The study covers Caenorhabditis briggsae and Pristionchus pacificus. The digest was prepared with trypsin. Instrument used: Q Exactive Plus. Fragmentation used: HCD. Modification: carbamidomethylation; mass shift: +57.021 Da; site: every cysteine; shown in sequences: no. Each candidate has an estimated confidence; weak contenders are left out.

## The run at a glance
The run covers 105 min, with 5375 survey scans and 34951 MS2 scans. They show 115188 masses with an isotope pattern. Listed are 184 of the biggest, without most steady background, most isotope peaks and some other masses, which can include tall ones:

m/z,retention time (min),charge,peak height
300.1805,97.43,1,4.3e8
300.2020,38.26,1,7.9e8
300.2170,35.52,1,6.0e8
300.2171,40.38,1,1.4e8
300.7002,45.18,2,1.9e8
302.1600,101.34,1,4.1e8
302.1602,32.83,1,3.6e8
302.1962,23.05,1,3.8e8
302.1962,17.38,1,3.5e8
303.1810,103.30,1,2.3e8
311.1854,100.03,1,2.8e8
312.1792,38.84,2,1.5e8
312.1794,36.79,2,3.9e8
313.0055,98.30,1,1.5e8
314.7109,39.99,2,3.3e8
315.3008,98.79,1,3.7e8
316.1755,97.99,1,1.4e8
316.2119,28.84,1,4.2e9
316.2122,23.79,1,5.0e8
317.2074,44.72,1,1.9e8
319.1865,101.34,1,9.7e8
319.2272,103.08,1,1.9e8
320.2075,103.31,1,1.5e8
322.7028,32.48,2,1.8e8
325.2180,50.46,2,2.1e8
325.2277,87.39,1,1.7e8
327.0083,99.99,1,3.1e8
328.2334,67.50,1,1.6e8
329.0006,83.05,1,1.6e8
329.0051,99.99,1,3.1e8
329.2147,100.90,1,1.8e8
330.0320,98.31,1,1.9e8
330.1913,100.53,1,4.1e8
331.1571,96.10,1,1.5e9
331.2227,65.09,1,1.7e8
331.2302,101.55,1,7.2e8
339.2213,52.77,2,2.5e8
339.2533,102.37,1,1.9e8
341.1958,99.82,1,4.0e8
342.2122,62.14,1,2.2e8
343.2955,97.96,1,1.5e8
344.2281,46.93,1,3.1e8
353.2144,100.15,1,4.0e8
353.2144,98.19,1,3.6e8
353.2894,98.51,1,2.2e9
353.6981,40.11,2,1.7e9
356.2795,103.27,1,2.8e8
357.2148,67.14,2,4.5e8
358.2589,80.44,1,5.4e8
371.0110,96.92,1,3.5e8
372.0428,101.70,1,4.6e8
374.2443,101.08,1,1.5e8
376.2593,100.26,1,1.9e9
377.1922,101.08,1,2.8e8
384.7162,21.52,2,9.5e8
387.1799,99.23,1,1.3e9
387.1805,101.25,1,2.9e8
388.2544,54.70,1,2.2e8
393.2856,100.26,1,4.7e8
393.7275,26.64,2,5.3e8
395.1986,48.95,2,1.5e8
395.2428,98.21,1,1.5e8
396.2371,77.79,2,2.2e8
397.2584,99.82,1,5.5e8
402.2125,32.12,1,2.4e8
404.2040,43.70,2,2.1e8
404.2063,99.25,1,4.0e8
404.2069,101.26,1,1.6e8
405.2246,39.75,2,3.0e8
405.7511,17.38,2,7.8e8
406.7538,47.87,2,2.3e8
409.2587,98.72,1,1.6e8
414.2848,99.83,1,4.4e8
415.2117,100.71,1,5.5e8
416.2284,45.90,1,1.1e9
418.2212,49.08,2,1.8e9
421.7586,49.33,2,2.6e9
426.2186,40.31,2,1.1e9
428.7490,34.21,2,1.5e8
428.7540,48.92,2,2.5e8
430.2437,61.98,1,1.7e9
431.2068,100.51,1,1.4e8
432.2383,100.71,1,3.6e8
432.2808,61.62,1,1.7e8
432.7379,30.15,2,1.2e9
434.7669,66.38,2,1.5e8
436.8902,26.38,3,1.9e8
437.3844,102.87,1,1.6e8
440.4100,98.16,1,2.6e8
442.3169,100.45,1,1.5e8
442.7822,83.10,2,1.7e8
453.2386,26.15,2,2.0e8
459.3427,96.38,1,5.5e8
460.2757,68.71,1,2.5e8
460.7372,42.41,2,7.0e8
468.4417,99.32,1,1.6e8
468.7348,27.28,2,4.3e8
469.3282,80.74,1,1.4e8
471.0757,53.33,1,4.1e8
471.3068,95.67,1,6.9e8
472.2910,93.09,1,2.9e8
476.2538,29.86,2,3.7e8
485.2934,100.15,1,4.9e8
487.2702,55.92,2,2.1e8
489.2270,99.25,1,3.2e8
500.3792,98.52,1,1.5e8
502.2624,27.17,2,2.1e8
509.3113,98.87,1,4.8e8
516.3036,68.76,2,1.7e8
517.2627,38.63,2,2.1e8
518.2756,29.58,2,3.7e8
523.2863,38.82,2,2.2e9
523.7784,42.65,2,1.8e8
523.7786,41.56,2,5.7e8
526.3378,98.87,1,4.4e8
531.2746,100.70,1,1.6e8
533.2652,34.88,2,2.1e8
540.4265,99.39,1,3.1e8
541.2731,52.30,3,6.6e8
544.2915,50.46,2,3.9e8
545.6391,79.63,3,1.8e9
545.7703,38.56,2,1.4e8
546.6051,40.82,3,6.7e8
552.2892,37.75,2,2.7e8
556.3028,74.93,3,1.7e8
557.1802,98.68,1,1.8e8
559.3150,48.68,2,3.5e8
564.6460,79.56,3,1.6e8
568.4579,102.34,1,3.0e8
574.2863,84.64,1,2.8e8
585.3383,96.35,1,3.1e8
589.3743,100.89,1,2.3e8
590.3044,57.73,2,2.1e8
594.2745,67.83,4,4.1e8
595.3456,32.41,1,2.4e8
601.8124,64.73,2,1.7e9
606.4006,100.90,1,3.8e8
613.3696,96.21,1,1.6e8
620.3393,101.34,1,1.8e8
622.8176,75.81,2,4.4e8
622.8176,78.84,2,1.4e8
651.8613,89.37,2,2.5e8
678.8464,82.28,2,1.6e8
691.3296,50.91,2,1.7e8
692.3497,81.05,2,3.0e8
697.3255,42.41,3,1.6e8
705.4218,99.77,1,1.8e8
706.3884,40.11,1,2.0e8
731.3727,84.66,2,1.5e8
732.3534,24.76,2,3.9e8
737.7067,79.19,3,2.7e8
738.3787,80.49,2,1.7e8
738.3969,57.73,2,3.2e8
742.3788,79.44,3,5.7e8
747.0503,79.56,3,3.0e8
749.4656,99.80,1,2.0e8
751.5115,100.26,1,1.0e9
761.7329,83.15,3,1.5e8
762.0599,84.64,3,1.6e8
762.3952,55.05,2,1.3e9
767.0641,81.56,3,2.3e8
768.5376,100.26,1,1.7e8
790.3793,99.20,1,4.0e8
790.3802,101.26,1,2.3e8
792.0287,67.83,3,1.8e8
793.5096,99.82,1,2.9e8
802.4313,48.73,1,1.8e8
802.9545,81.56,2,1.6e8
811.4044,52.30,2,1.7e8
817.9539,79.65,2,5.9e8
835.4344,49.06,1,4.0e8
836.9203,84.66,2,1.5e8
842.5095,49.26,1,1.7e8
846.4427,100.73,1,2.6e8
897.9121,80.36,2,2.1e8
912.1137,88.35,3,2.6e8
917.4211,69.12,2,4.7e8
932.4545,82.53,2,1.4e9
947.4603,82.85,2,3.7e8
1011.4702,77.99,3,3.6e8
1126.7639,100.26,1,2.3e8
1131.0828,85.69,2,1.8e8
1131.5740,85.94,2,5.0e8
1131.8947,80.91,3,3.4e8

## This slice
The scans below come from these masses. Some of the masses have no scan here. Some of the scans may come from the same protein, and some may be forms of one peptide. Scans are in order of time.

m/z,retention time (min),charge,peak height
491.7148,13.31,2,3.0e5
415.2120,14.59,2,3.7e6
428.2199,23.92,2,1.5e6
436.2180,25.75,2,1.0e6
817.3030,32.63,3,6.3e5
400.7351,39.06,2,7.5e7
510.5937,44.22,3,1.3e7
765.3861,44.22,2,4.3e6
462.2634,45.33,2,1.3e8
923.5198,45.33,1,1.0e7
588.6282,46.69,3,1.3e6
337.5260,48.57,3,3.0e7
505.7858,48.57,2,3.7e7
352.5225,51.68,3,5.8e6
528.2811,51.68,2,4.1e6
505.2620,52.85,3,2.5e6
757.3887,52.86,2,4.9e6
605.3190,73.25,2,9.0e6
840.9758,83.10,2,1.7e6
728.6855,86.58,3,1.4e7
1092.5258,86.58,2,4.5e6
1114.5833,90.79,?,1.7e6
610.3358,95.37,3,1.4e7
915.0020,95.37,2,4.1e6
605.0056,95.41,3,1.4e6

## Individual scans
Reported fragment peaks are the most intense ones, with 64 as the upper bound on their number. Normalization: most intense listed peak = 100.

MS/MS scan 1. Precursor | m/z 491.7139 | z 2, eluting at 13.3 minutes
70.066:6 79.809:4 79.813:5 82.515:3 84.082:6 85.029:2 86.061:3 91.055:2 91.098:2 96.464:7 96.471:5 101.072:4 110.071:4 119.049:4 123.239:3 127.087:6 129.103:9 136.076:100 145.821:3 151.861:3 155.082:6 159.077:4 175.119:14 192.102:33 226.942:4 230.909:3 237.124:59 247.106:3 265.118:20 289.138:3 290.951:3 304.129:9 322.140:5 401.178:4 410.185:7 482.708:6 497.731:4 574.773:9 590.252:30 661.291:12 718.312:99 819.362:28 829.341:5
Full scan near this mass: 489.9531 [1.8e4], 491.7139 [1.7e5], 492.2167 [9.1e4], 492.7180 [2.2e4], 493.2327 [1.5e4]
Ranking:
#1 YTGAGNEDR | fair, 80%
#2 something else | speculative, 20%
Identified fragments:
Imm-Y	136.076
int. TG	159.077
y1	175.119
a2	237.124
b2-H2O	247.106
b2	265.118
b3-H2O	304.129
b3	322.140
y3-H2O	401.178
y8++	410.185
precursor-H2O++	482.708
y5	590.252
y6	661.291
y7	718.312
y8	819.362

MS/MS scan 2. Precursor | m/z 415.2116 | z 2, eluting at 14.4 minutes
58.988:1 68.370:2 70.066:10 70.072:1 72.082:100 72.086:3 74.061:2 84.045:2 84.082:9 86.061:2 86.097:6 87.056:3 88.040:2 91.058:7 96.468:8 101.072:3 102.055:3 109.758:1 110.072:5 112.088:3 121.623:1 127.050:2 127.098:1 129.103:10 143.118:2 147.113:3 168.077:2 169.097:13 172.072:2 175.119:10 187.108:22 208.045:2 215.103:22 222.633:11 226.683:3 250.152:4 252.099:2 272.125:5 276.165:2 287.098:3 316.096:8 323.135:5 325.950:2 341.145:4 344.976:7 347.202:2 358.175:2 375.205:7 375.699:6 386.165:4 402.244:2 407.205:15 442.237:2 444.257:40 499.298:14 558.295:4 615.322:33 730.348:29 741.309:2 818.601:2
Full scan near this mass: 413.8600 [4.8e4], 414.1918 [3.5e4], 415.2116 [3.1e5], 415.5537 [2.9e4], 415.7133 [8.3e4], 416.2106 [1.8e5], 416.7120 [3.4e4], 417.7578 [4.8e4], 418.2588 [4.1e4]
Ranking:
#1 VDGNPATR | firm, 99%
Identified fragments:
Imm-P	70.066
Imm-V	72.082
Imm-T	74.061
Imm-N	87.056
Imm-D	88.040
Imm-R-NH3	112.088
int. PA	169.097
int. GN	172.072
y1	175.119
a2	187.108
b2	215.103
y4++	222.633
b3	272.125
y2	276.165
int. DGN	287.098
y3	347.202
a4	358.175
b4	386.165
y4	444.257
y5	558.295
y6	615.322
y7	730.348

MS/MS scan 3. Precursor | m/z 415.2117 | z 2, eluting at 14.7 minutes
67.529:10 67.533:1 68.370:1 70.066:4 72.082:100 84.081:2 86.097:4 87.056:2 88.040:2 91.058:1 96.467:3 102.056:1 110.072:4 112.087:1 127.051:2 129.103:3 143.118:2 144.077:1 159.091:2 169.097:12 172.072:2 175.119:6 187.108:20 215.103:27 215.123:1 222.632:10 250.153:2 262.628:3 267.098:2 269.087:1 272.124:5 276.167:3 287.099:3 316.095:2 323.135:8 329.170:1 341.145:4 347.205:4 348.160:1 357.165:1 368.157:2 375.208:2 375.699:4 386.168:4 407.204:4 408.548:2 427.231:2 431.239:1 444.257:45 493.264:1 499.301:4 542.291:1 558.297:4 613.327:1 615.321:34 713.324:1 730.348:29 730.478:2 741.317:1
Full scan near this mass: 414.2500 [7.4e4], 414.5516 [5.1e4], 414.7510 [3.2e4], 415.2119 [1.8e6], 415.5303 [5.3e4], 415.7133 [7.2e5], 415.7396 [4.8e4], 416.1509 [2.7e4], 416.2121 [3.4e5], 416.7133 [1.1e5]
Same precursor as scan 2 and at about the same time. Shared peaks include scan 2's y1, y2, y3, y4, y4++, y5, y6 and y7.
Ranking:
#1 VDGNPATR | firm, 99%
Identified fragments:
Imm-P	70.066
Imm-V	72.082
Imm-N	87.056
Imm-D	88.040
Imm-R-NH3	112.087
int. GN-CO	144.077
int. PA	169.097
int. GN	172.072
y1	175.119
a2	187.108
b2	215.103
y4++	222.632
b3	272.124
y2	276.167
int. DGN	287.099
y3	347.205
y7-NH3++	357.165
b4-H2O	368.157
b4	386.168
y4-NH3	427.231
y4	444.257
y5	558.297
y6	615.321
y7-NH3	713.324
y7	730.348

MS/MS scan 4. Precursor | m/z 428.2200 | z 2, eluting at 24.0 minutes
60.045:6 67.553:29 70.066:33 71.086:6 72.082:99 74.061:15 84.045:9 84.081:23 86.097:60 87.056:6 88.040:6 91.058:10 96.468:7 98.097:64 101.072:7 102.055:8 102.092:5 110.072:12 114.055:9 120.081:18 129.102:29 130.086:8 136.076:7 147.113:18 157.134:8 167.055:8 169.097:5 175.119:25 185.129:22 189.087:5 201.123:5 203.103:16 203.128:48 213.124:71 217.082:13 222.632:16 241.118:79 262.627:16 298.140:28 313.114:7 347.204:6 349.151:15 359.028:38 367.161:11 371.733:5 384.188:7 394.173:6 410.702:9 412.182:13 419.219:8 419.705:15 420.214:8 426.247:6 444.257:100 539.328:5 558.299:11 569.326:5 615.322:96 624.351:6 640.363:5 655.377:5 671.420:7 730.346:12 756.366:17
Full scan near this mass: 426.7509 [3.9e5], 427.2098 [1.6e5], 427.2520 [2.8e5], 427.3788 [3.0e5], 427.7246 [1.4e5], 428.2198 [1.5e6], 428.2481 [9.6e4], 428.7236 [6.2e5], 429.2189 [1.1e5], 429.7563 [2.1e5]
Relative to scan 3, this peptide measures about 26.02 Da heavier. Shared peaks include that scan's y1, y3, y4, y4++, y5, y6 and y7. Moved by the same mass: scan 3's b2 to 241.118, b3 to 298.140, b4 to 412.182.
Ranking:
#1 [Delta:H(2)C(2)]-VDGNPATR | good, 85%
#2 something else | speculative, 15%
Identified fragments:
Imm-P	70.066
Imm-V	72.082
Imm-T	74.061
Imm-N	87.056
Imm-D	88.040
a1	98.097
int. PA	169.097
y1	175.119
a2	213.124
y4++	222.632
b2	241.118
b3	298.140
y3	347.204
a4	384.188
b4-H2O	394.173
b4	412.182
precursor-NH3++	419.705
y4-H2O	426.247
y4	444.257
y5	558.299
y6	615.322
y7	730.346

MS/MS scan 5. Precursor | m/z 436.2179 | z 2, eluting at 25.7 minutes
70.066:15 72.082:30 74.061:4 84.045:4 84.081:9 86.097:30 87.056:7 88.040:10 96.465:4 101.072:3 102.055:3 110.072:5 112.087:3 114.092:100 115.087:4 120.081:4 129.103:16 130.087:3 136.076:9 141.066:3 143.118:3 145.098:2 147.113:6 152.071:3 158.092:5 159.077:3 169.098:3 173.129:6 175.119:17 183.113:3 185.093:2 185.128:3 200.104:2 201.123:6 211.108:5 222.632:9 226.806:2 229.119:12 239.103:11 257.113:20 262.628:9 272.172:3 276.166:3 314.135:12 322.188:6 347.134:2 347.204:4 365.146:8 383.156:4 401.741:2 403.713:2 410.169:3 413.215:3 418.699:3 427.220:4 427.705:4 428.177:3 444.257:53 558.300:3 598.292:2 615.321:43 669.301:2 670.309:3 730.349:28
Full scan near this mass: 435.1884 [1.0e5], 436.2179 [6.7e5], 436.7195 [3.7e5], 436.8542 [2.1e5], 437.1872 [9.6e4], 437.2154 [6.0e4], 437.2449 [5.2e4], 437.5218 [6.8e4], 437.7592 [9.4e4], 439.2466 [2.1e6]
Compared with scan 3, the neutral mass is about 42.01 Da heavier. The peaks in common include scan 3's y1, y2, y3, y4, y4++, y5, y6 and y7. Moved by the same mass: that scan's b2 to 257.113, b3 to 314.135, b4 to 428.177.
Ranking:
#1 [Acetyl]-VDGNPATR | fair, 80%
#2 something else | speculative, 20%
Identified fragments:
Imm-P	70.066
Imm-V	72.082
Imm-T	74.061
Imm-N	87.056
Imm-D	88.040
Imm-R-NH3	112.087
a1	114.092
y1-NH3	158.092
int. PA	169.098
y1	175.119
y4++	222.632
a2	229.119
b2-H2O	239.103
b2	257.113
y2	276.166
b3	314.135
y3	347.204
b4-H2O	410.169
precursor-NH3++	427.705
b4	428.177
y4	444.257
y5	558.300
y6-NH3	598.292
y6	615.321
y7	730.349

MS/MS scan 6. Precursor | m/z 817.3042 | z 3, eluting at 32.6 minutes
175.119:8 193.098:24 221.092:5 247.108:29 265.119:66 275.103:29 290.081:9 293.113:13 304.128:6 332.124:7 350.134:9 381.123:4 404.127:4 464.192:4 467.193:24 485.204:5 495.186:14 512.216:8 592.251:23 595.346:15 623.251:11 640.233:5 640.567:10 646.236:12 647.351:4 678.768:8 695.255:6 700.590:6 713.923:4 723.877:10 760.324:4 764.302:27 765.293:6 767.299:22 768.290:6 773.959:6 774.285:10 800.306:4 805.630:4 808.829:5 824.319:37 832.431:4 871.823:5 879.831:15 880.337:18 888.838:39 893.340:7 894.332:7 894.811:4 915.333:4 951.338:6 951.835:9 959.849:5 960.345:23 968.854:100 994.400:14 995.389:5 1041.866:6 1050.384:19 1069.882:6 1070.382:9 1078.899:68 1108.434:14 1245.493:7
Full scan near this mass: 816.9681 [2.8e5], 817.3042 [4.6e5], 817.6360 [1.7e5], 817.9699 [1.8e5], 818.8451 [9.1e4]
Ranking:
#1 EYGYCENCQHNTEGDQCER as its M+1 isotope | firm, 99%
Identified fragments:
y1	175.119
int. YG-CO	193.098
int. YG	221.092
a2	265.119
b2-H2O	275.103
int. CE	290.081
b2	293.113
b3-H2O	332.124
b3	350.134
int. GYC	381.123
int. CEN	404.127
y3	464.192
b4-H2O	495.186
y4	592.251
y10++	623.251
y11-NH3++	678.768
y16+++	700.590
y6	764.302
y12++	767.299
y18+++	773.959
y13++	824.319
b14++	871.823
y14-H2O++	879.831
y14-NH3++	880.337
y14++	888.838
y7	893.340
y15-H2O++	959.849
y15-NH3++	960.345
y15++	968.854
y8	994.400
y16-NH3++	1041.866
y16++	1050.384
y17-H2O++	1069.882
y17-NH3++	1070.382
y17++	1078.899
y9	1108.434
y10	1245.493

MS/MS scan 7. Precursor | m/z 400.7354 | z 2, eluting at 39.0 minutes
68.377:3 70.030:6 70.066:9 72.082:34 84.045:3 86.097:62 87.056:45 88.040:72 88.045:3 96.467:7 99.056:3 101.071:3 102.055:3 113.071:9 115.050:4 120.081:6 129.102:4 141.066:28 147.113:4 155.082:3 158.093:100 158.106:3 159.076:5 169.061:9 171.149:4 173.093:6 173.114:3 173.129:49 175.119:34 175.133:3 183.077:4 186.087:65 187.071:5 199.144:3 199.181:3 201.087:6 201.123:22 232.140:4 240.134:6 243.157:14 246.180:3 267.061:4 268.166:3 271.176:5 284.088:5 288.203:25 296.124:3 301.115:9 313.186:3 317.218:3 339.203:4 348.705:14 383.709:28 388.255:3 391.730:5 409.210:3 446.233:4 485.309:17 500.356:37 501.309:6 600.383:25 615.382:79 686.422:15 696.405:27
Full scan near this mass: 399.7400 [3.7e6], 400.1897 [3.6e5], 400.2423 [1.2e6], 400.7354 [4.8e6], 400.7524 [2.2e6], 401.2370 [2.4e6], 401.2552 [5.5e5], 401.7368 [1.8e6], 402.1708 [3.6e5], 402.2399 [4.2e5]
Ranking:
#1 NADVIIR | fair, 70%
#2 something else | speculative, 30%
Identified fragments:
Imm-V	72.082
Imm-L/I	86.097
a1	87.056
Imm-D	88.040
a2	158.093
int. AD-CO	159.076
b2-NH3	169.061
y1	175.119
b2	186.087
int. AD	187.071
y2-NH3	271.176
b3-NH3	284.088
y2	288.203
b3	301.115
precursor-H2O++	391.730
y4	500.356
y5	615.382
y6	686.422

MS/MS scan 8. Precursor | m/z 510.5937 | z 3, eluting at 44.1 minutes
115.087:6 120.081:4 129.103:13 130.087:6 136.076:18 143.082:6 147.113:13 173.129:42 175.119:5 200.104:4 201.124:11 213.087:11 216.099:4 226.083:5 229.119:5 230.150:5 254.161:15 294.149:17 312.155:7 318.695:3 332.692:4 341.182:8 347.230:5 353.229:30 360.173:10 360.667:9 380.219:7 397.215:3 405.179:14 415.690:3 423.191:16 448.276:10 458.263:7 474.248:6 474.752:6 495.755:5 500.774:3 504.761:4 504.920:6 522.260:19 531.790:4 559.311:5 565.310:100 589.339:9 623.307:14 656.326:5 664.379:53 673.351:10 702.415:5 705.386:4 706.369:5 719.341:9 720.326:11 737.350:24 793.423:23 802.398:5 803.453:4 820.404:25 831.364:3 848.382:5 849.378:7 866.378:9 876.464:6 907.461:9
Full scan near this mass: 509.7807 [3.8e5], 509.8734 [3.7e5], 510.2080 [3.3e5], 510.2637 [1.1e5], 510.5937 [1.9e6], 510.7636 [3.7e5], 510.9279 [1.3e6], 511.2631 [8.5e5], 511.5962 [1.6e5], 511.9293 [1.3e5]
Ranking:
#1 RPVPDVENTVEM[Oxidation]K | firm, 99%
Identified fragments:
y1-H2O	129.103
y1-NH3	130.087
y1	147.113
int. TV-CO	173.129
int. TV	201.124
int. PD	213.087
int. NT	216.099
int. VE	229.119
y2-CH4SO	230.150
b2	254.161
y2	294.149
y5++	312.155
b6++	332.692
b3	353.229
y6-H2O++	360.173
y6-NH3++	360.667
b7++	397.215
y3-H2O	405.179
y3	423.191
y4-CH4SO	458.263
b9-H2O++	495.755
b9++	504.761
precursor-NH3+++	504.920
y4	522.260
y5-CH4SO	559.311
b5	565.310
y5	623.307
b6	664.379
y6-CH4SO	673.351
y6-H2O	719.341
y6-NH3	720.326
y6	737.350
b7	793.423
y7-CH4SO	802.398
y7-H2O	848.382
b8	907.461

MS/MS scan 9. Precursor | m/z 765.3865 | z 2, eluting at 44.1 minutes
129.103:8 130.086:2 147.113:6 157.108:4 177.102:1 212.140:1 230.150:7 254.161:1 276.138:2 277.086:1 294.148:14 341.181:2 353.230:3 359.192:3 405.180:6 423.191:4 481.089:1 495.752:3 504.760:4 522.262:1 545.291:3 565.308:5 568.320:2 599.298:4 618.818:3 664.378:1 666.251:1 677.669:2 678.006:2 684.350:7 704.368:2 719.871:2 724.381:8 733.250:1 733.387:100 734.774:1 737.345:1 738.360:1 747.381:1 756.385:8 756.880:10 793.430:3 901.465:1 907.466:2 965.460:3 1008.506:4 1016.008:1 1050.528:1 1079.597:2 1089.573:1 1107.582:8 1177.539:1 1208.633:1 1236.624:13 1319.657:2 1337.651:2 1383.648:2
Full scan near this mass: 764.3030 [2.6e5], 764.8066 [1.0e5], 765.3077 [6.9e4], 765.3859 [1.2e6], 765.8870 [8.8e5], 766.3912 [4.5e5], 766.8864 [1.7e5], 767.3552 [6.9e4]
The same neutral mass as scan 8, in a different charge state and at about the same time. Shared peaks include that scan's b7, b8, b9++, y1, y2, y3, y4 and y6.
Ranking:
#1 RPVPDVENTVEM[Oxidation]K | firm, 99%
Identified fragments:
y1-H2O	129.103
y1-NH3	130.086
y1	147.113
y2-CH4SO	230.150
b2	254.161
y2-H2O	276.138
y2	294.148
b3	353.230
y3-CH4SO	359.192
y3-H2O	405.180
y3	423.191
b9-H2O++	495.752
b9++	504.760
y4	522.262
b10-H2O++	545.291
b5	565.308
b11++	618.818
b6	664.378
precursor-CH4SO++	733.387
y6	737.345
precursor-H2O++	756.385
precursor-NH3++	756.880
b7	793.430
y8-CH4SO	901.465
b8	907.466
y8	965.460
b9	1008.506
b10-H2O	1089.573
b10	1107.582
y10	1177.539
a11	1208.633
b11	1236.624
b12-CH4SO	1319.657
b12	1383.648

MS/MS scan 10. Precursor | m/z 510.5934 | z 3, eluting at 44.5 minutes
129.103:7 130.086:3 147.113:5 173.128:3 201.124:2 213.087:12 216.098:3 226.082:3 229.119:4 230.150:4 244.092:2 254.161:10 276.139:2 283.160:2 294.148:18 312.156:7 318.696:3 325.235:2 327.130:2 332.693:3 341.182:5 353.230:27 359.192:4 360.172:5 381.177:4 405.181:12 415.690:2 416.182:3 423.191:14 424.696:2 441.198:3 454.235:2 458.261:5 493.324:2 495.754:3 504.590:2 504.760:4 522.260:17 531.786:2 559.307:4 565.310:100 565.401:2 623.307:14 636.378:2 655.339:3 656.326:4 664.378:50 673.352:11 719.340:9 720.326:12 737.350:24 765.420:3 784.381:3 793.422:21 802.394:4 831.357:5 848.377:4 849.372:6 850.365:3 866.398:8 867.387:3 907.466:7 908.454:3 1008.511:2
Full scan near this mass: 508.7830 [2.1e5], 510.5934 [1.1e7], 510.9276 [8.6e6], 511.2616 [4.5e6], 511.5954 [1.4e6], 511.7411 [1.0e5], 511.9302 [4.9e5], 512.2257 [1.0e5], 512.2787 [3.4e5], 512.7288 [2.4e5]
The same neutral mass as scan 9, in a different charge state and at about the same time. Recurring here: that scan's b8, b9, b9++, y1, y2, y3, y4 and y6.
Ranking:
#1 RPVPDVENTVEM[Oxidation]K | firm, 99%
Identified fragments:
y1-H2O	129.103
y1-NH3	130.086
y1	147.113
int. TV-CO	173.128
int. TV	201.124
int. PD	213.087
int. NT	216.098
int. EN-H2O	226.082
int. VE	229.119
y2-CH4SO	230.150
int. EN	244.092
b2	254.161
y2-H2O	276.139
b5++	283.160
y2	294.148
y5++	312.156
a3	325.235
b6++	332.693
b3	353.230
y3-CH4SO	359.192
y6-H2O++	360.172
y3-H2O	405.181
y3	423.191
y7-H2O++	424.696
int. PDVE	441.198
b8++	454.235
y4-CH4SO	458.261
b9-H2O++	495.754
precursor-H2O+++	504.590
b9++	504.760
y4	522.260
y5-CH4SO	559.307
b5	565.310
y5	623.307
b6	664.378
y6-CH4SO	673.352
y6-H2O	719.340
y6-NH3	720.326
y6	737.350
a7	765.420
b7	793.422
y7-CH4SO	802.394
y7-H2O	848.377
y7-NH3	849.372
y7	866.398
b8	907.466
b9	1008.511

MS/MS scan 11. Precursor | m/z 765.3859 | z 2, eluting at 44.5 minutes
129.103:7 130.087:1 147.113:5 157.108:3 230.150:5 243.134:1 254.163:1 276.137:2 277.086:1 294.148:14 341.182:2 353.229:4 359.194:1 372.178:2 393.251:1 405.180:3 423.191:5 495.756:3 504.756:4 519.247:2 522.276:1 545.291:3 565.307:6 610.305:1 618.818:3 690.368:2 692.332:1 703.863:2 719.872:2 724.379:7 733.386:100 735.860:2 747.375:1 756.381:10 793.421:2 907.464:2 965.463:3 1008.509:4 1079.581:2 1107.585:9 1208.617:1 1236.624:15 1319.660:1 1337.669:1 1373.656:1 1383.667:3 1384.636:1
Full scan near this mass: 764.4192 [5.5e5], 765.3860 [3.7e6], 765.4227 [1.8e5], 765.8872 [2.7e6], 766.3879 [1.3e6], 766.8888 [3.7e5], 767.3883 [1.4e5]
Same neutral mass as scan 10, in a different charge state and at about the same time. Shared peaks include scan 10's b5, b7, b8, b9, b9++, y1, y2 and y3.
Ranking:
#1 RPVPDVENTVEM[Oxidation]K | firm, 99%
Identified fragments:
y1-H2O	129.103
y1-NH3	130.087
y1	147.113
y2-CH4SO	230.150
b2	254.163
y2-H2O	276.137
int. EM[Oxidation]	277.086
y2	294.148
b3	353.229
y3-CH4SO	359.194
y3-H2O	405.180
y3	423.191
b9-H2O++	495.756
b9++	504.756
b10-H2O++	545.291
b5	565.307
b11-NH3++	610.305
b11++	618.818
b12++	692.332
precursor-CH4SO++	733.386
precursor-H2O++	756.381
b7	793.421
b8	907.464
y8	965.463
b9	1008.509
a10	1079.581
b10	1107.585
b11	1236.624
b12-CH4SO	1319.660
y12	1373.656
b12	1383.667

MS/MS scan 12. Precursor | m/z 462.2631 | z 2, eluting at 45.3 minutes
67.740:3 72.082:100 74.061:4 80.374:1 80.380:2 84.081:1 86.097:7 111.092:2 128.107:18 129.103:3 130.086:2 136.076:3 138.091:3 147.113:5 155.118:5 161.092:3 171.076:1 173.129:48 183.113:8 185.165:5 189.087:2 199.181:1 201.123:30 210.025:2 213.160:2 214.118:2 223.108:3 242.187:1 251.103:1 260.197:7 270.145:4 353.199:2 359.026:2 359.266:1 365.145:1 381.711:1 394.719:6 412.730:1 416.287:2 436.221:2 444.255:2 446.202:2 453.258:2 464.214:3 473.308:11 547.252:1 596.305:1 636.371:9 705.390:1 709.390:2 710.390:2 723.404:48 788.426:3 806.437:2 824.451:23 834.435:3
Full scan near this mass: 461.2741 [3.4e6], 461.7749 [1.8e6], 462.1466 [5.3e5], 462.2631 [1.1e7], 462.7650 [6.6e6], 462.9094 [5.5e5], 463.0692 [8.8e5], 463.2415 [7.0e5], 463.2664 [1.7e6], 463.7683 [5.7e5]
Ranking:
#1 VTSYGGVLK | firm, 99%
Identified fragments:
Imm-V	72.082
Imm-T	74.061
Imm-K-NH3	84.081
Imm-L/I	86.097
y1-H2O	129.103
y1-NH3	130.086
Imm-Y	136.076
y1	147.113
int. TS-CO	161.092
int. TS-H2O	171.076
a2	173.129
b2-H2O	183.113
int. VL-CO	185.165
int. TS	189.087
b2	201.123
int. VL	213.160
int. GGV	214.118
int. SY-CO	223.108
y2-H2O	242.187
int. SY	251.103
y2	260.197
b3-H2O	270.145
y7-H2O++	353.199
y3	359.266
int. SYGG	365.145
y8++	412.730
y4	416.287
precursor-H2O++	453.258
y5	473.308
b6-H2O	547.252
y6	636.371
y7-H2O	705.390
y7	723.404
y8-H2O	806.437
y8	824.451

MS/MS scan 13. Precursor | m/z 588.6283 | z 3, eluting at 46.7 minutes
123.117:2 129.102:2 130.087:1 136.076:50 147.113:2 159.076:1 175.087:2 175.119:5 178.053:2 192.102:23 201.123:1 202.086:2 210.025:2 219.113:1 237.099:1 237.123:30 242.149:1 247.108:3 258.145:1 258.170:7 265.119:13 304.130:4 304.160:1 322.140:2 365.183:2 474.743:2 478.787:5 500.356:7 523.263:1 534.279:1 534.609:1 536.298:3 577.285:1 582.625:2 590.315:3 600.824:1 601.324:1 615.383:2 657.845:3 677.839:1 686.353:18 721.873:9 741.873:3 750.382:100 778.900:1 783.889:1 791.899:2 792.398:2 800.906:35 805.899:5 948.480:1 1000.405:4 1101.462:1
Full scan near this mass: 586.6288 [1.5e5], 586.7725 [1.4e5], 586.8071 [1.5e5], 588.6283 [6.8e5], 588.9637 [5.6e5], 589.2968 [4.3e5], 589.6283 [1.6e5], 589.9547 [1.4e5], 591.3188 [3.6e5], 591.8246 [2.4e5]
Ranking:
#1 YTGAGNEDRNADVIIR | firm, 99%
Identified fragments:
Imm-Y	136.076
int. TG	159.076
y1	175.119
a2	237.123
b2-H2O	247.108
b2	265.119
b3-H2O	304.130
b3	322.140
y8++	478.787
y4	500.356
y9++	536.298
precursor-H2O+++	582.625
y10++	600.824
y10++ M+1	601.324
y5	615.383
y11++	657.845
y12-NH3++	677.839
y12++	686.353
y13++	721.873
y14-NH3++	741.873
y14++	750.382
y15-H2O++	791.899
y15-NH3++	792.398
y15++	800.906

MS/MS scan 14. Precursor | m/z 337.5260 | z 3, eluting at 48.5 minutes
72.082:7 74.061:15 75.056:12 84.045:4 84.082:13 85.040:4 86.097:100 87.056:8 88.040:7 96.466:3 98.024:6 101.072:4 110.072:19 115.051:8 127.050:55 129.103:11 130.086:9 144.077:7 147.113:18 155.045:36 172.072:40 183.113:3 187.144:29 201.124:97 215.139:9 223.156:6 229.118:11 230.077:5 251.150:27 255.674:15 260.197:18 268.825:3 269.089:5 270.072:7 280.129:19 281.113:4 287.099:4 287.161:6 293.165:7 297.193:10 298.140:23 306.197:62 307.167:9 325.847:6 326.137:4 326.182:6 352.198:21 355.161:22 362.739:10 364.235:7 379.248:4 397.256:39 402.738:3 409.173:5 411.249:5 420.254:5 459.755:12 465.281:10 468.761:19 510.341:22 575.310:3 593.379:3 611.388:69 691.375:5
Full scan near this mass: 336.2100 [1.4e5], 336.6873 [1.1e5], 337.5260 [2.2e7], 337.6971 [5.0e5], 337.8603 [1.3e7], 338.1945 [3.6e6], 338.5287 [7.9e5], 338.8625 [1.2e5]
Ranking:
#1 GNDITLHLK | firm, 99%
Identified fragments:
y1++	74.061
Imm-K-NH3	84.082
Imm-L/I	86.097
Imm-N	87.056
Imm-D	88.040
Imm-H	110.072
y1-H2O	129.103
y1-NH3	130.086
a2	144.077
y1	147.113
b2-NH3	155.045
b2	172.072
int. IT-CO	187.144
int. DI-CO	201.124
int. IT	215.139
int. LH-CO	223.156
int. DI	229.118
int. ND	230.077
int. LH	251.150
y4++	255.674
y2	260.197
b3-H2O	269.089
b3-NH3	270.072
b3	287.099
y5-H2O++	297.193
y5++	306.197
int. TLH	352.198
y6++	362.739
int. LHL	364.235
y3-H2O	379.248
y3	397.256
y7-H2O++	411.249
y7++	420.254
int. ITLH	465.281
y8-NH3++	468.761
y4	510.341
y5-H2O	593.379
y5	611.388

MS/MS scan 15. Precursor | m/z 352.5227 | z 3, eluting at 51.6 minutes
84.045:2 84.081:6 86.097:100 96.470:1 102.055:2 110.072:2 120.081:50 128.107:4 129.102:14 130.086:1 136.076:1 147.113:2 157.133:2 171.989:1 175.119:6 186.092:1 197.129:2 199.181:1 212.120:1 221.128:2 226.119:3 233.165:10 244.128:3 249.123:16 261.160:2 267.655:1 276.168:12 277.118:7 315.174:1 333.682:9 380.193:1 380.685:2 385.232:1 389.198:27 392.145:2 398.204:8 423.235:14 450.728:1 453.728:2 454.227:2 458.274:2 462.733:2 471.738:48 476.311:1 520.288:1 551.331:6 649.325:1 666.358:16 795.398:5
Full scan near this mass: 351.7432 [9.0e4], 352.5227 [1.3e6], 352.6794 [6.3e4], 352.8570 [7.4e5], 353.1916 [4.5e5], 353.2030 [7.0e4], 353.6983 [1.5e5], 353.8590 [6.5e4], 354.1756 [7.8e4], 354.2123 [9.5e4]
Ranking:
#1 LFEDKFTR | firm, 99%
Identified fragments:
Imm-E-H2O	84.045
Imm-K-NH3	84.081
Imm-L/I	86.097
Imm-E	102.055
Imm-F	120.081
y1	175.119
y3++	212.120
int. FT-CO	221.128
a2	233.165
int. DK	244.128
int. FT	249.123
b2	261.160
y4-NH3++	267.655
y2	276.168
int. FE	277.118
y5++	333.682
y6-H2O++	389.198
int. FED	392.145
y6++	398.204
y3	423.235
y7-H2O++	462.733
y7++	471.738
y4	551.331
y5-NH3	649.325
y5	666.358
y6	795.398

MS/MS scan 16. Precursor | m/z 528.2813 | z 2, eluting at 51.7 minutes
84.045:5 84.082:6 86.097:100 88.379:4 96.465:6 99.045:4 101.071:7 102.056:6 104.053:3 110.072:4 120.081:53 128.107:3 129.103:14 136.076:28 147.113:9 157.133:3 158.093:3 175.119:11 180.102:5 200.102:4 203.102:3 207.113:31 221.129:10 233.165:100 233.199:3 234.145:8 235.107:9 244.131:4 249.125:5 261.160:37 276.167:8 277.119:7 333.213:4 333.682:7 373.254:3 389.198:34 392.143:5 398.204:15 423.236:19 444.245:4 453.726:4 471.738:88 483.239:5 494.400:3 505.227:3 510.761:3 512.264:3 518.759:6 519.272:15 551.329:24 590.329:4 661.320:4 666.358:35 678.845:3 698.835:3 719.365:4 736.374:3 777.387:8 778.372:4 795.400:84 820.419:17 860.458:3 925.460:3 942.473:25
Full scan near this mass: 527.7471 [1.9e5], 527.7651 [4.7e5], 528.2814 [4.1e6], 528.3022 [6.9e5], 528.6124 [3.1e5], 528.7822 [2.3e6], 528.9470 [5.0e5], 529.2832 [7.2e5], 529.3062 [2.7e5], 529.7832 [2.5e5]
Same neutral mass as scan 15, in a different charge state and at about the same time. Shared peaks include that scan's y2, y3, y4, y5, y5++, y6, y6++ and y7++.
Ranking:
#1 LFEDKFTR | firm, 99%
Identified fragments:
Imm-E-H2O	84.045
Imm-K-NH3	84.082
Imm-L/I	86.097
Imm-E	102.056
Imm-F	120.081
y1-NH3	158.093
y1	175.119
int. FT-CO	221.129
a2	233.165
int. DK	244.131
int. FT	249.125
b2	261.160
y2	276.167
int. FE	277.119
y5++	333.682
y6-H2O++	389.198
int. FED	392.143
y6++	398.204
y3	423.236
y7++	471.738
b4	505.227
precursor-H2O++	519.272
y4	551.329
y5	666.358
y6-H2O	777.387
y6-NH3	778.372
y6	795.400
y7	942.473

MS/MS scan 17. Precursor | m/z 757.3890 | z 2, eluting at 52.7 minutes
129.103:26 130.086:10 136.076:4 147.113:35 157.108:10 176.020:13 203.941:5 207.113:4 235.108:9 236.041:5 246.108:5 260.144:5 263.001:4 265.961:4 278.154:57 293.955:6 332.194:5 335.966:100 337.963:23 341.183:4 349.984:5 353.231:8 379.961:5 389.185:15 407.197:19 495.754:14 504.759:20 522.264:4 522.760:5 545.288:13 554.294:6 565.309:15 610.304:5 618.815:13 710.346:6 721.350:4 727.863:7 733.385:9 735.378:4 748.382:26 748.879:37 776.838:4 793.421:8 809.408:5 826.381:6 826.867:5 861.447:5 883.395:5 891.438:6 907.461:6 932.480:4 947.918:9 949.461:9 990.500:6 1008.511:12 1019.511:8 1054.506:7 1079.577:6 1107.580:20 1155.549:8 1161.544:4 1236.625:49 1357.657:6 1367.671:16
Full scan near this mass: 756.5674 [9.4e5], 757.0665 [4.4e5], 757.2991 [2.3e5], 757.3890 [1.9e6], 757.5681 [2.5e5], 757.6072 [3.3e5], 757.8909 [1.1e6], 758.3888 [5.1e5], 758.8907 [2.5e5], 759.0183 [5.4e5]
Relative to scan 11, this peptide measures about 15.99 Da lighter. The peaks in common include that scan's b7, b8, b9, b9++, b10, b11, b11++ and y1. Moved by the same mass: that scan's b12 to 1367.671, y2 to 278.154, y3 to 407.197, y8 to 949.461, y12 to 1357.657.
Ranking:
#1 RPVPDVENTVEMK | firm, 99%
Identified fragments:
y1-H2O	129.103
y1-NH3	130.086
y1	147.113
y2-H2O	260.144
y2	278.154
b3	353.231
y3-H2O	389.185
y3	407.197
b9-H2O++	495.754
b9++	504.759
b10-H2O++	545.288
b10++	554.294
b5	565.309
b11-NH3++	610.304
b11++	618.815
y6	721.350
precursor-H2O++	748.382
precursor-NH3++	748.879
b7	793.421
b8	907.461
y8	949.461
b9-H2O	990.500
b9	1008.511
b10	1107.580
y10	1161.544
b11	1236.625
y12	1357.657
b12	1367.671

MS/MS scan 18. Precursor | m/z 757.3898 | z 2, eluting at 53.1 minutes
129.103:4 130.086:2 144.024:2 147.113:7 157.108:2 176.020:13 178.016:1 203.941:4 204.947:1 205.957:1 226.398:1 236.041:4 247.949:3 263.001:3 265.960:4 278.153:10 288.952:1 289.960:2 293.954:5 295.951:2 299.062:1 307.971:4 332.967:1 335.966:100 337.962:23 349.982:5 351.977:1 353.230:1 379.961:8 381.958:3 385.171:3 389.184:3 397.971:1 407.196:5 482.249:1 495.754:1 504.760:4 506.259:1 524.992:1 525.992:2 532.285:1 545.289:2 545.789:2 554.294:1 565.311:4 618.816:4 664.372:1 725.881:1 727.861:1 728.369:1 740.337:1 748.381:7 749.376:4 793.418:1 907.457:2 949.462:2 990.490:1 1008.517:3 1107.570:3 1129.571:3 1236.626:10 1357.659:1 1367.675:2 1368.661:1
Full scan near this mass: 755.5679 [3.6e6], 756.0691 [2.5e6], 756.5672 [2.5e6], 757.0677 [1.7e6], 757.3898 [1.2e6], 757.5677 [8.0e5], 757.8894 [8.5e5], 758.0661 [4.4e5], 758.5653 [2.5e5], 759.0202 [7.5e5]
The same precursor as scan 17 and at about the same time. Shared peaks include that scan's b11, b11++, b12, y1, y2, y3, y8 and y12.
Ranking:
#1 RPVPDVENTVEMK | firm, 99%
Identified fragments:
y1-H2O	129.103
y1-NH3	130.086
y1	147.113
y2	278.153
b3	353.230
y3-H2O	389.184
y3	407.196
b9-H2O++	495.754
b9++	504.760
y4	506.259
b10-H2O++	545.289
b10-NH3++	545.789
b10++	554.294
b5	565.311
b11++	618.816
b6	664.372
precursor-H2O++	748.381
b7	793.418
b8	907.457
y8	949.462
b9-H2O	990.490
b9	1008.517
b10	1107.570
b11	1236.626
y12	1357.659
b12	1367.675

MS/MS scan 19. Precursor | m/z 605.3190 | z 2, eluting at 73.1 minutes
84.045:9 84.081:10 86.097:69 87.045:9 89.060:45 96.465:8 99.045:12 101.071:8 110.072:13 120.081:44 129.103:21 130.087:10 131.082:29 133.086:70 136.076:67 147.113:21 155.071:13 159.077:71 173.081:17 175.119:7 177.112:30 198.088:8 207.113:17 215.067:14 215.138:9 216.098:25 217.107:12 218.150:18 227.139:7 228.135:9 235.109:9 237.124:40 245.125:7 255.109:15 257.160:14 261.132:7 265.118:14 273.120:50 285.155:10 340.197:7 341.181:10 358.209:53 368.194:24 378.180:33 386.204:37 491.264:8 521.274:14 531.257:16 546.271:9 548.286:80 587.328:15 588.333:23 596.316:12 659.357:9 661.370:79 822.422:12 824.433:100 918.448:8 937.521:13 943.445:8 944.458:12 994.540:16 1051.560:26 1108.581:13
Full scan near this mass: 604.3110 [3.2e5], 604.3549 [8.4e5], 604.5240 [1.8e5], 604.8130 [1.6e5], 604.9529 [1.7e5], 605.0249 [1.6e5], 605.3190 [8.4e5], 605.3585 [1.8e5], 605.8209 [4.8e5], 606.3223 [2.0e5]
Ranking:
#1 TGGGLYLGLCAK | firm, 99%
Identified fragments:
Imm-K-NH3	84.081
Imm-L/I	86.097
y1-H2O	129.103
y1-NH3	130.087
a2	131.082
Imm-Y	136.076
y1	147.113
b2	159.077
b3-H2O	198.088
b3	216.098
y2	218.150
int. GGL	228.135
a4	245.125
b4-H2O	255.109
b4	273.120
int. GGGL	285.155
a5	358.209
b5-H2O	368.194
y3	378.180
b5	386.204
y4	491.264
b6-H2O	531.257
y5	548.286
precursor-H2O++	596.316
y6	661.370
y7	824.433
y8	937.521
y9	994.540
y10	1051.560
y11	1108.581

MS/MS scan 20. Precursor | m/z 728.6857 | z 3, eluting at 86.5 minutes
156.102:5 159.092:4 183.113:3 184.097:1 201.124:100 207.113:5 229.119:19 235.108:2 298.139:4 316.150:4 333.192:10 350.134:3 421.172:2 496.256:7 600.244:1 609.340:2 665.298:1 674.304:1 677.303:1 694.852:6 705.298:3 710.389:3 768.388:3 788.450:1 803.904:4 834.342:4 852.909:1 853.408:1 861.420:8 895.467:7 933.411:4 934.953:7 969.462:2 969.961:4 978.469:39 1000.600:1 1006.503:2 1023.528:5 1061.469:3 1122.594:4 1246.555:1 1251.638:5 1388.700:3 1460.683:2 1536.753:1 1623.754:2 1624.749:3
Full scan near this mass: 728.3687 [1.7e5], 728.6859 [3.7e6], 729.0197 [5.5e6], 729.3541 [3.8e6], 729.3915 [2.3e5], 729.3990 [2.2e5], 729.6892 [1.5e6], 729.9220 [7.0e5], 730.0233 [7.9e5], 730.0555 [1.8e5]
Ranking:
#1 DISFDAFHEVQGQTLYWK | firm, 99%
Identified fragments:
Imm-W	159.092
a2	201.124
int. SF-CO	207.113
b2	229.119
int. SF	235.108
b3-H2O	298.139
b3	316.150
y2	333.192
int. SFD	350.134
int. SFDA	421.172
y3	496.256
y4	609.340
b12-NH3++	665.298
y11++	694.852
y5	710.389
y12++	768.388
y13++	803.904
y14-NH3++	852.909
y14-NH3++ M+1	853.408
y14++	861.420
y7	895.467
b8	933.411
y15++	934.953
y16-H2O++	969.462
y16-NH3++	969.961
y16++	978.469
y8-NH3	1006.503
y8	1023.528
y9	1122.594
y10	1251.638
y11	1388.700

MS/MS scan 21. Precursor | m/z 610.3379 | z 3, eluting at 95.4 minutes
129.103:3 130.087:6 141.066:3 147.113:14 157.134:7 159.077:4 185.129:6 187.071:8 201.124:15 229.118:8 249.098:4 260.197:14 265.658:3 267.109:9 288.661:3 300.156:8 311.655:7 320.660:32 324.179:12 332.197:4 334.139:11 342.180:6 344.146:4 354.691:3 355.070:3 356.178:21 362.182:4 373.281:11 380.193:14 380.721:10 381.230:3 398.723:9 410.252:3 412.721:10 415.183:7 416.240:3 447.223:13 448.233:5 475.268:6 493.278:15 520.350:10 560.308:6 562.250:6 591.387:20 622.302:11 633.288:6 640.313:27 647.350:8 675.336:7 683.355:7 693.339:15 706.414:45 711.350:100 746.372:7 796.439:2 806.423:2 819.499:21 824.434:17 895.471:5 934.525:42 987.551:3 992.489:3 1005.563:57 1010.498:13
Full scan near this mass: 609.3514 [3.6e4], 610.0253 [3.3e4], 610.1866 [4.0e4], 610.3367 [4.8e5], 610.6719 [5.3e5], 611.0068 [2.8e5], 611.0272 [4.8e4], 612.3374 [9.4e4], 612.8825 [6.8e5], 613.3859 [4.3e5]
Ranking:
#1 EHLLM[Oxidation]ALADLDAFLIK | firm, 99%
Identified fragments:
y1-H2O	129.103
y1-NH3	130.087
y1	147.113
int. AL-CO	157.134
int. AD-CO	159.077
int. AL	185.129
int. AD	187.071
int. DL-CO	201.124
int. DL	229.118
b2-H2O	249.098
y2	260.197
b2	267.109
int. LAD	300.156
b5-H2O++	311.655
b5++	320.660
int. AFL	332.197
int. DAF	334.139
int. DLD	344.146
b6++	356.178
b3-H2O	362.182
y3	373.281
b3	380.193
y7++	410.252
b7++	412.721
int. ADLD	415.183
int. LDAF	447.223
b4-H2O	475.268
b4	493.278
y4	520.350
y5	591.387
b5-H2O	622.302
b5	640.313
b6-CH4SO	647.350
a6	683.355
b6-H2O	693.339
y6	706.414
b6	711.350
a7	796.439
b7-H2O	806.423
y7	819.499
b7	824.434
b8	895.471
y8	934.525
y9-H2O	987.551
b9-H2O	992.489
y9	1005.563
b9	1010.498

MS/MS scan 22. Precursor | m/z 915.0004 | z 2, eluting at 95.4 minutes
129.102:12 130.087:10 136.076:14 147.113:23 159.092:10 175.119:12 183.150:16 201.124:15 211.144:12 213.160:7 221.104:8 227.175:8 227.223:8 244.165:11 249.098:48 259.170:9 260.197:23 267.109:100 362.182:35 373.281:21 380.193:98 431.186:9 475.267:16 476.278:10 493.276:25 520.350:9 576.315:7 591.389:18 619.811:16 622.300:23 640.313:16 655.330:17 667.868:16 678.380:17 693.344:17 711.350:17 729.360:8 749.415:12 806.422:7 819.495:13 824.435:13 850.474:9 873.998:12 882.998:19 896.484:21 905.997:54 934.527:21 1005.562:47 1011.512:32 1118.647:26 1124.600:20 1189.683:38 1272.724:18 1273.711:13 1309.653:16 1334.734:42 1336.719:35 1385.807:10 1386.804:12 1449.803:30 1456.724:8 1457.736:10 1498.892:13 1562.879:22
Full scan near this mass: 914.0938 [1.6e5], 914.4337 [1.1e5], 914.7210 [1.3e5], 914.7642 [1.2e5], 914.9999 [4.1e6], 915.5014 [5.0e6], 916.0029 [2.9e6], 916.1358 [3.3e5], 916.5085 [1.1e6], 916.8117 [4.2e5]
Same neutral mass as scan 21, at another charge and at about the same time. The peaks in common include scan 21's y1, y2, y3, y4, y5, y7, y8 and y9.
Ranking:
#1 EHLLM[Oxidation]ALADLDAFLIK | firm, 99%
Identified fragments:
y1-H2O	129.102
y1-NH3	130.087
y1	147.113
int. LL	227.175
b2-H2O	249.098
y2	260.197
b2	267.109
b3-H2O	362.182
y3	373.281
b3	380.193
b4-H2O	475.267
b4	493.276
y4	520.350
b5-CH4SO	576.315
y5	591.389
b11++	619.811
b5-H2O	622.300
b5	640.313
b12++	655.330
b6-H2O	693.344
b6	711.350
b7-H2O	806.422
y7	819.495
b7	824.435
y15++	850.474
precursor-CH4SO++	882.998
precursor-H2O++	905.997
y8	934.527
y9	1005.562
y10	1118.647
y11	1189.683
y12-CH4SO	1272.724
b12	1309.653
y12	1336.719
y13-CH4SO	1385.807
y13-CH4SO M+1	1386.804
y13	1449.803
b13	1456.724
b13 M+1	1457.736
y14-CH4SO	1498.892
y14	1562.879

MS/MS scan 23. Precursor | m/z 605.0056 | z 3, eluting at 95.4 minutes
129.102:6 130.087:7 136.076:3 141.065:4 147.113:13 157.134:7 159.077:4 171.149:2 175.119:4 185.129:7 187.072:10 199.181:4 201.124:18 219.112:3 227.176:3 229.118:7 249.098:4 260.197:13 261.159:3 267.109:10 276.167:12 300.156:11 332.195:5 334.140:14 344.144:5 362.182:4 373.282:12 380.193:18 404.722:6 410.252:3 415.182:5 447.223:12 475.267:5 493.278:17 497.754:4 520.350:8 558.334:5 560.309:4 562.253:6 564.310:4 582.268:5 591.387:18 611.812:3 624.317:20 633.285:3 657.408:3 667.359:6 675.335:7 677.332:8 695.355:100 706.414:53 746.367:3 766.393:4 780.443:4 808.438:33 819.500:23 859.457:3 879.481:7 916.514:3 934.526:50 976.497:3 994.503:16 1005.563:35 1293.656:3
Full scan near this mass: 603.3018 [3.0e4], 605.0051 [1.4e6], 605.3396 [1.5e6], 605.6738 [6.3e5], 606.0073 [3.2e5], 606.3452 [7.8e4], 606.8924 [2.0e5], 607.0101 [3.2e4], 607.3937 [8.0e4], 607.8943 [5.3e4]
Against scan 22, the neutral mass is about 15.99 Da lighter. Shared peaks include that scan's y1, y2, y3, y4, y5, y7, y8 and y9. Moved by the same mass, divided by the ion's charge: scan 22's b5 to 624.317, b6 to 695.355, b7 to 808.438, b11++ to 611.812, b12 to 1293.656.
Ranking:
#1 EHLLMALADLDAFLIK | firm, 99%
Identified fragments:
y1-H2O	129.102
y1-NH3	130.087
y1	147.113
int. AL-CO	157.134
int. AD-CO	159.077
int. AL	185.129
int. AD	187.072
int. LL-CO	199.181
int. DL-CO	201.124
int. AF	219.112
int. LL	227.176
int. DL	229.118
b2-H2O	249.098
y2	260.197
int. FL	261.159
b2	267.109
int. LAD	300.156
int. AFL	332.195
int. DAF	334.140
int. DLD	344.144
b3-H2O	362.182
y3	373.282
b3	380.193
b7++	404.722
y7++	410.252
int. ADLD	415.182
int. LDAF	447.223
b4-H2O	475.267
b4	493.278
b9++	497.754
y4	520.350
y5	591.387
b11++	611.812
b5	624.317
a6	667.359
b6	695.355
y6	706.414
a7	780.443
b7	808.438
y7	819.500
b8	879.481
y8-H2O	916.514
y8	934.526
b9-H2O	976.497
b9	994.503
y9	1005.563
b12	1293.656

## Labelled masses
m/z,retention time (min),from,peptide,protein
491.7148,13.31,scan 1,YTGAGNEDR (uncertain),"Basement membrane-specific heparan sulfate proteoglycan core protein (A0A8R1YA67), if the peptide is right"
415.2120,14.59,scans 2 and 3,VDGNPATR,Basement membrane-specific heparan sulfate proteoglycan core protein (A0A8R1YA67)
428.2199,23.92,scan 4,[Delta:H(2)C(2)]-VDGNPATR,Basement membrane-specific heparan sulfate proteoglycan core protein (A0A8R1YA67)
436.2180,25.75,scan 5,[Acetyl]-VDGNPATR (uncertain),"Basement membrane-specific heparan sulfate proteoglycan core protein (A0A8R1YA67), if the peptide is right"
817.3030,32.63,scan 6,EYGYCENCQHNTEGDQCER as its M+1 isotope,Basement membrane-specific heparan sulfate proteoglycan core protein (A0A8R1YA67)
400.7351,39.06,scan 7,NADVIIR (uncertain),"Basement membrane-specific heparan sulfate proteoglycan core protein (A0A8R1YA67), if the peptide is right"
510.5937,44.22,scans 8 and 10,RPVPDVENTVEM[Oxidation]K,Basement membrane-specific heparan sulfate proteoglycan core protein (A0A8R1YA67)
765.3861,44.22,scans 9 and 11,RPVPDVENTVEM[Oxidation]K,Basement membrane-specific heparan sulfate proteoglycan core protein (A0A8R1YA67)
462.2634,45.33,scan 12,VTSYGGVLK,Basement membrane-specific heparan sulfate proteoglycan core protein (A0A8R1YA67)
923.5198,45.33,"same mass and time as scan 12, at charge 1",VTSYGGVLK,Basement membrane-specific heparan sulfate proteoglycan core protein (A0A8R1YA67)
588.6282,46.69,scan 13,YTGAGNEDRNADVIIR,Basement membrane-specific heparan sulfate proteoglycan core protein (A0A8R1YA67)
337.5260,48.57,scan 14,GNDITLHLK,Basement membrane-specific heparan sulfate proteoglycan core protein (A0A8R1YA67)
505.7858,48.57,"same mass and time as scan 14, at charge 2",GNDITLHLK,Basement membrane-specific heparan sulfate proteoglycan core protein (A0A8R1YA67)
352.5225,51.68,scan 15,LFEDKFTR,Basement membrane-specific heparan sulfate proteoglycan core protein (A0A8R1YA67)
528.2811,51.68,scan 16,LFEDKFTR,Basement membrane-specific heparan sulfate proteoglycan core protein (A0A8R1YA67)
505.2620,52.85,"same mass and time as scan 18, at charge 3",RPVPDVENTVEMK,Basement membrane-specific heparan sulfate proteoglycan core protein (A0A8R1YA67)
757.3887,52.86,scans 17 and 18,RPVPDVENTVEMK,Basement membrane-specific heparan sulfate proteoglycan core protein (A0A8R1YA67)
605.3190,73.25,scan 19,TGGGLYLGLCAK,Basement membrane-specific heparan sulfate proteoglycan core protein (A0A8R1YA67)
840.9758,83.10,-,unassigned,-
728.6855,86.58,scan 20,DISFDAFHEVQGQTLYWK,Basement membrane-specific heparan sulfate proteoglycan core protein (A0A8R1YA67)
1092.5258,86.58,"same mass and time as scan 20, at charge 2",DISFDAFHEVQGQTLYWK,Basement membrane-specific heparan sulfate proteoglycan core protein (A0A8R1YA67)
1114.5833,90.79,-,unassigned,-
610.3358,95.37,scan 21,EHLLM[Oxidation]ALADLDAFLIK,Basement membrane-specific heparan sulfate proteoglycan core protein (A0A8R1YA67)
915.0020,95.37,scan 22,EHLLM[Oxidation]ALADLDAFLIK,Basement membrane-specific heparan sulfate proteoglycan core protein (A0A8R1YA67)
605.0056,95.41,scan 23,EHLLMALADLDAFLIK,Basement membrane-specific heparan sulfate proteoglycan core protein (A0A8R1YA67)

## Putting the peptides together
- Scans 2, 3, 4, 6, 8, 9, 10, 11, 12, 13, 14, 15, 16, 17, 18, 19, 20, 21, 22 and 23: 10 peptides of Basement membrane-specific heparan sulfate proteoglycan core protein (WBGene00099475, A0A8R1YA67, Pristionchus pacificus). These scans cover residues 1693-1710, 1720-1728, 1733-1757, 1761-1805, 1860-1871 and 1884-1902 of its 4748 residues. Scans 1, 5 and 7 may belong here too.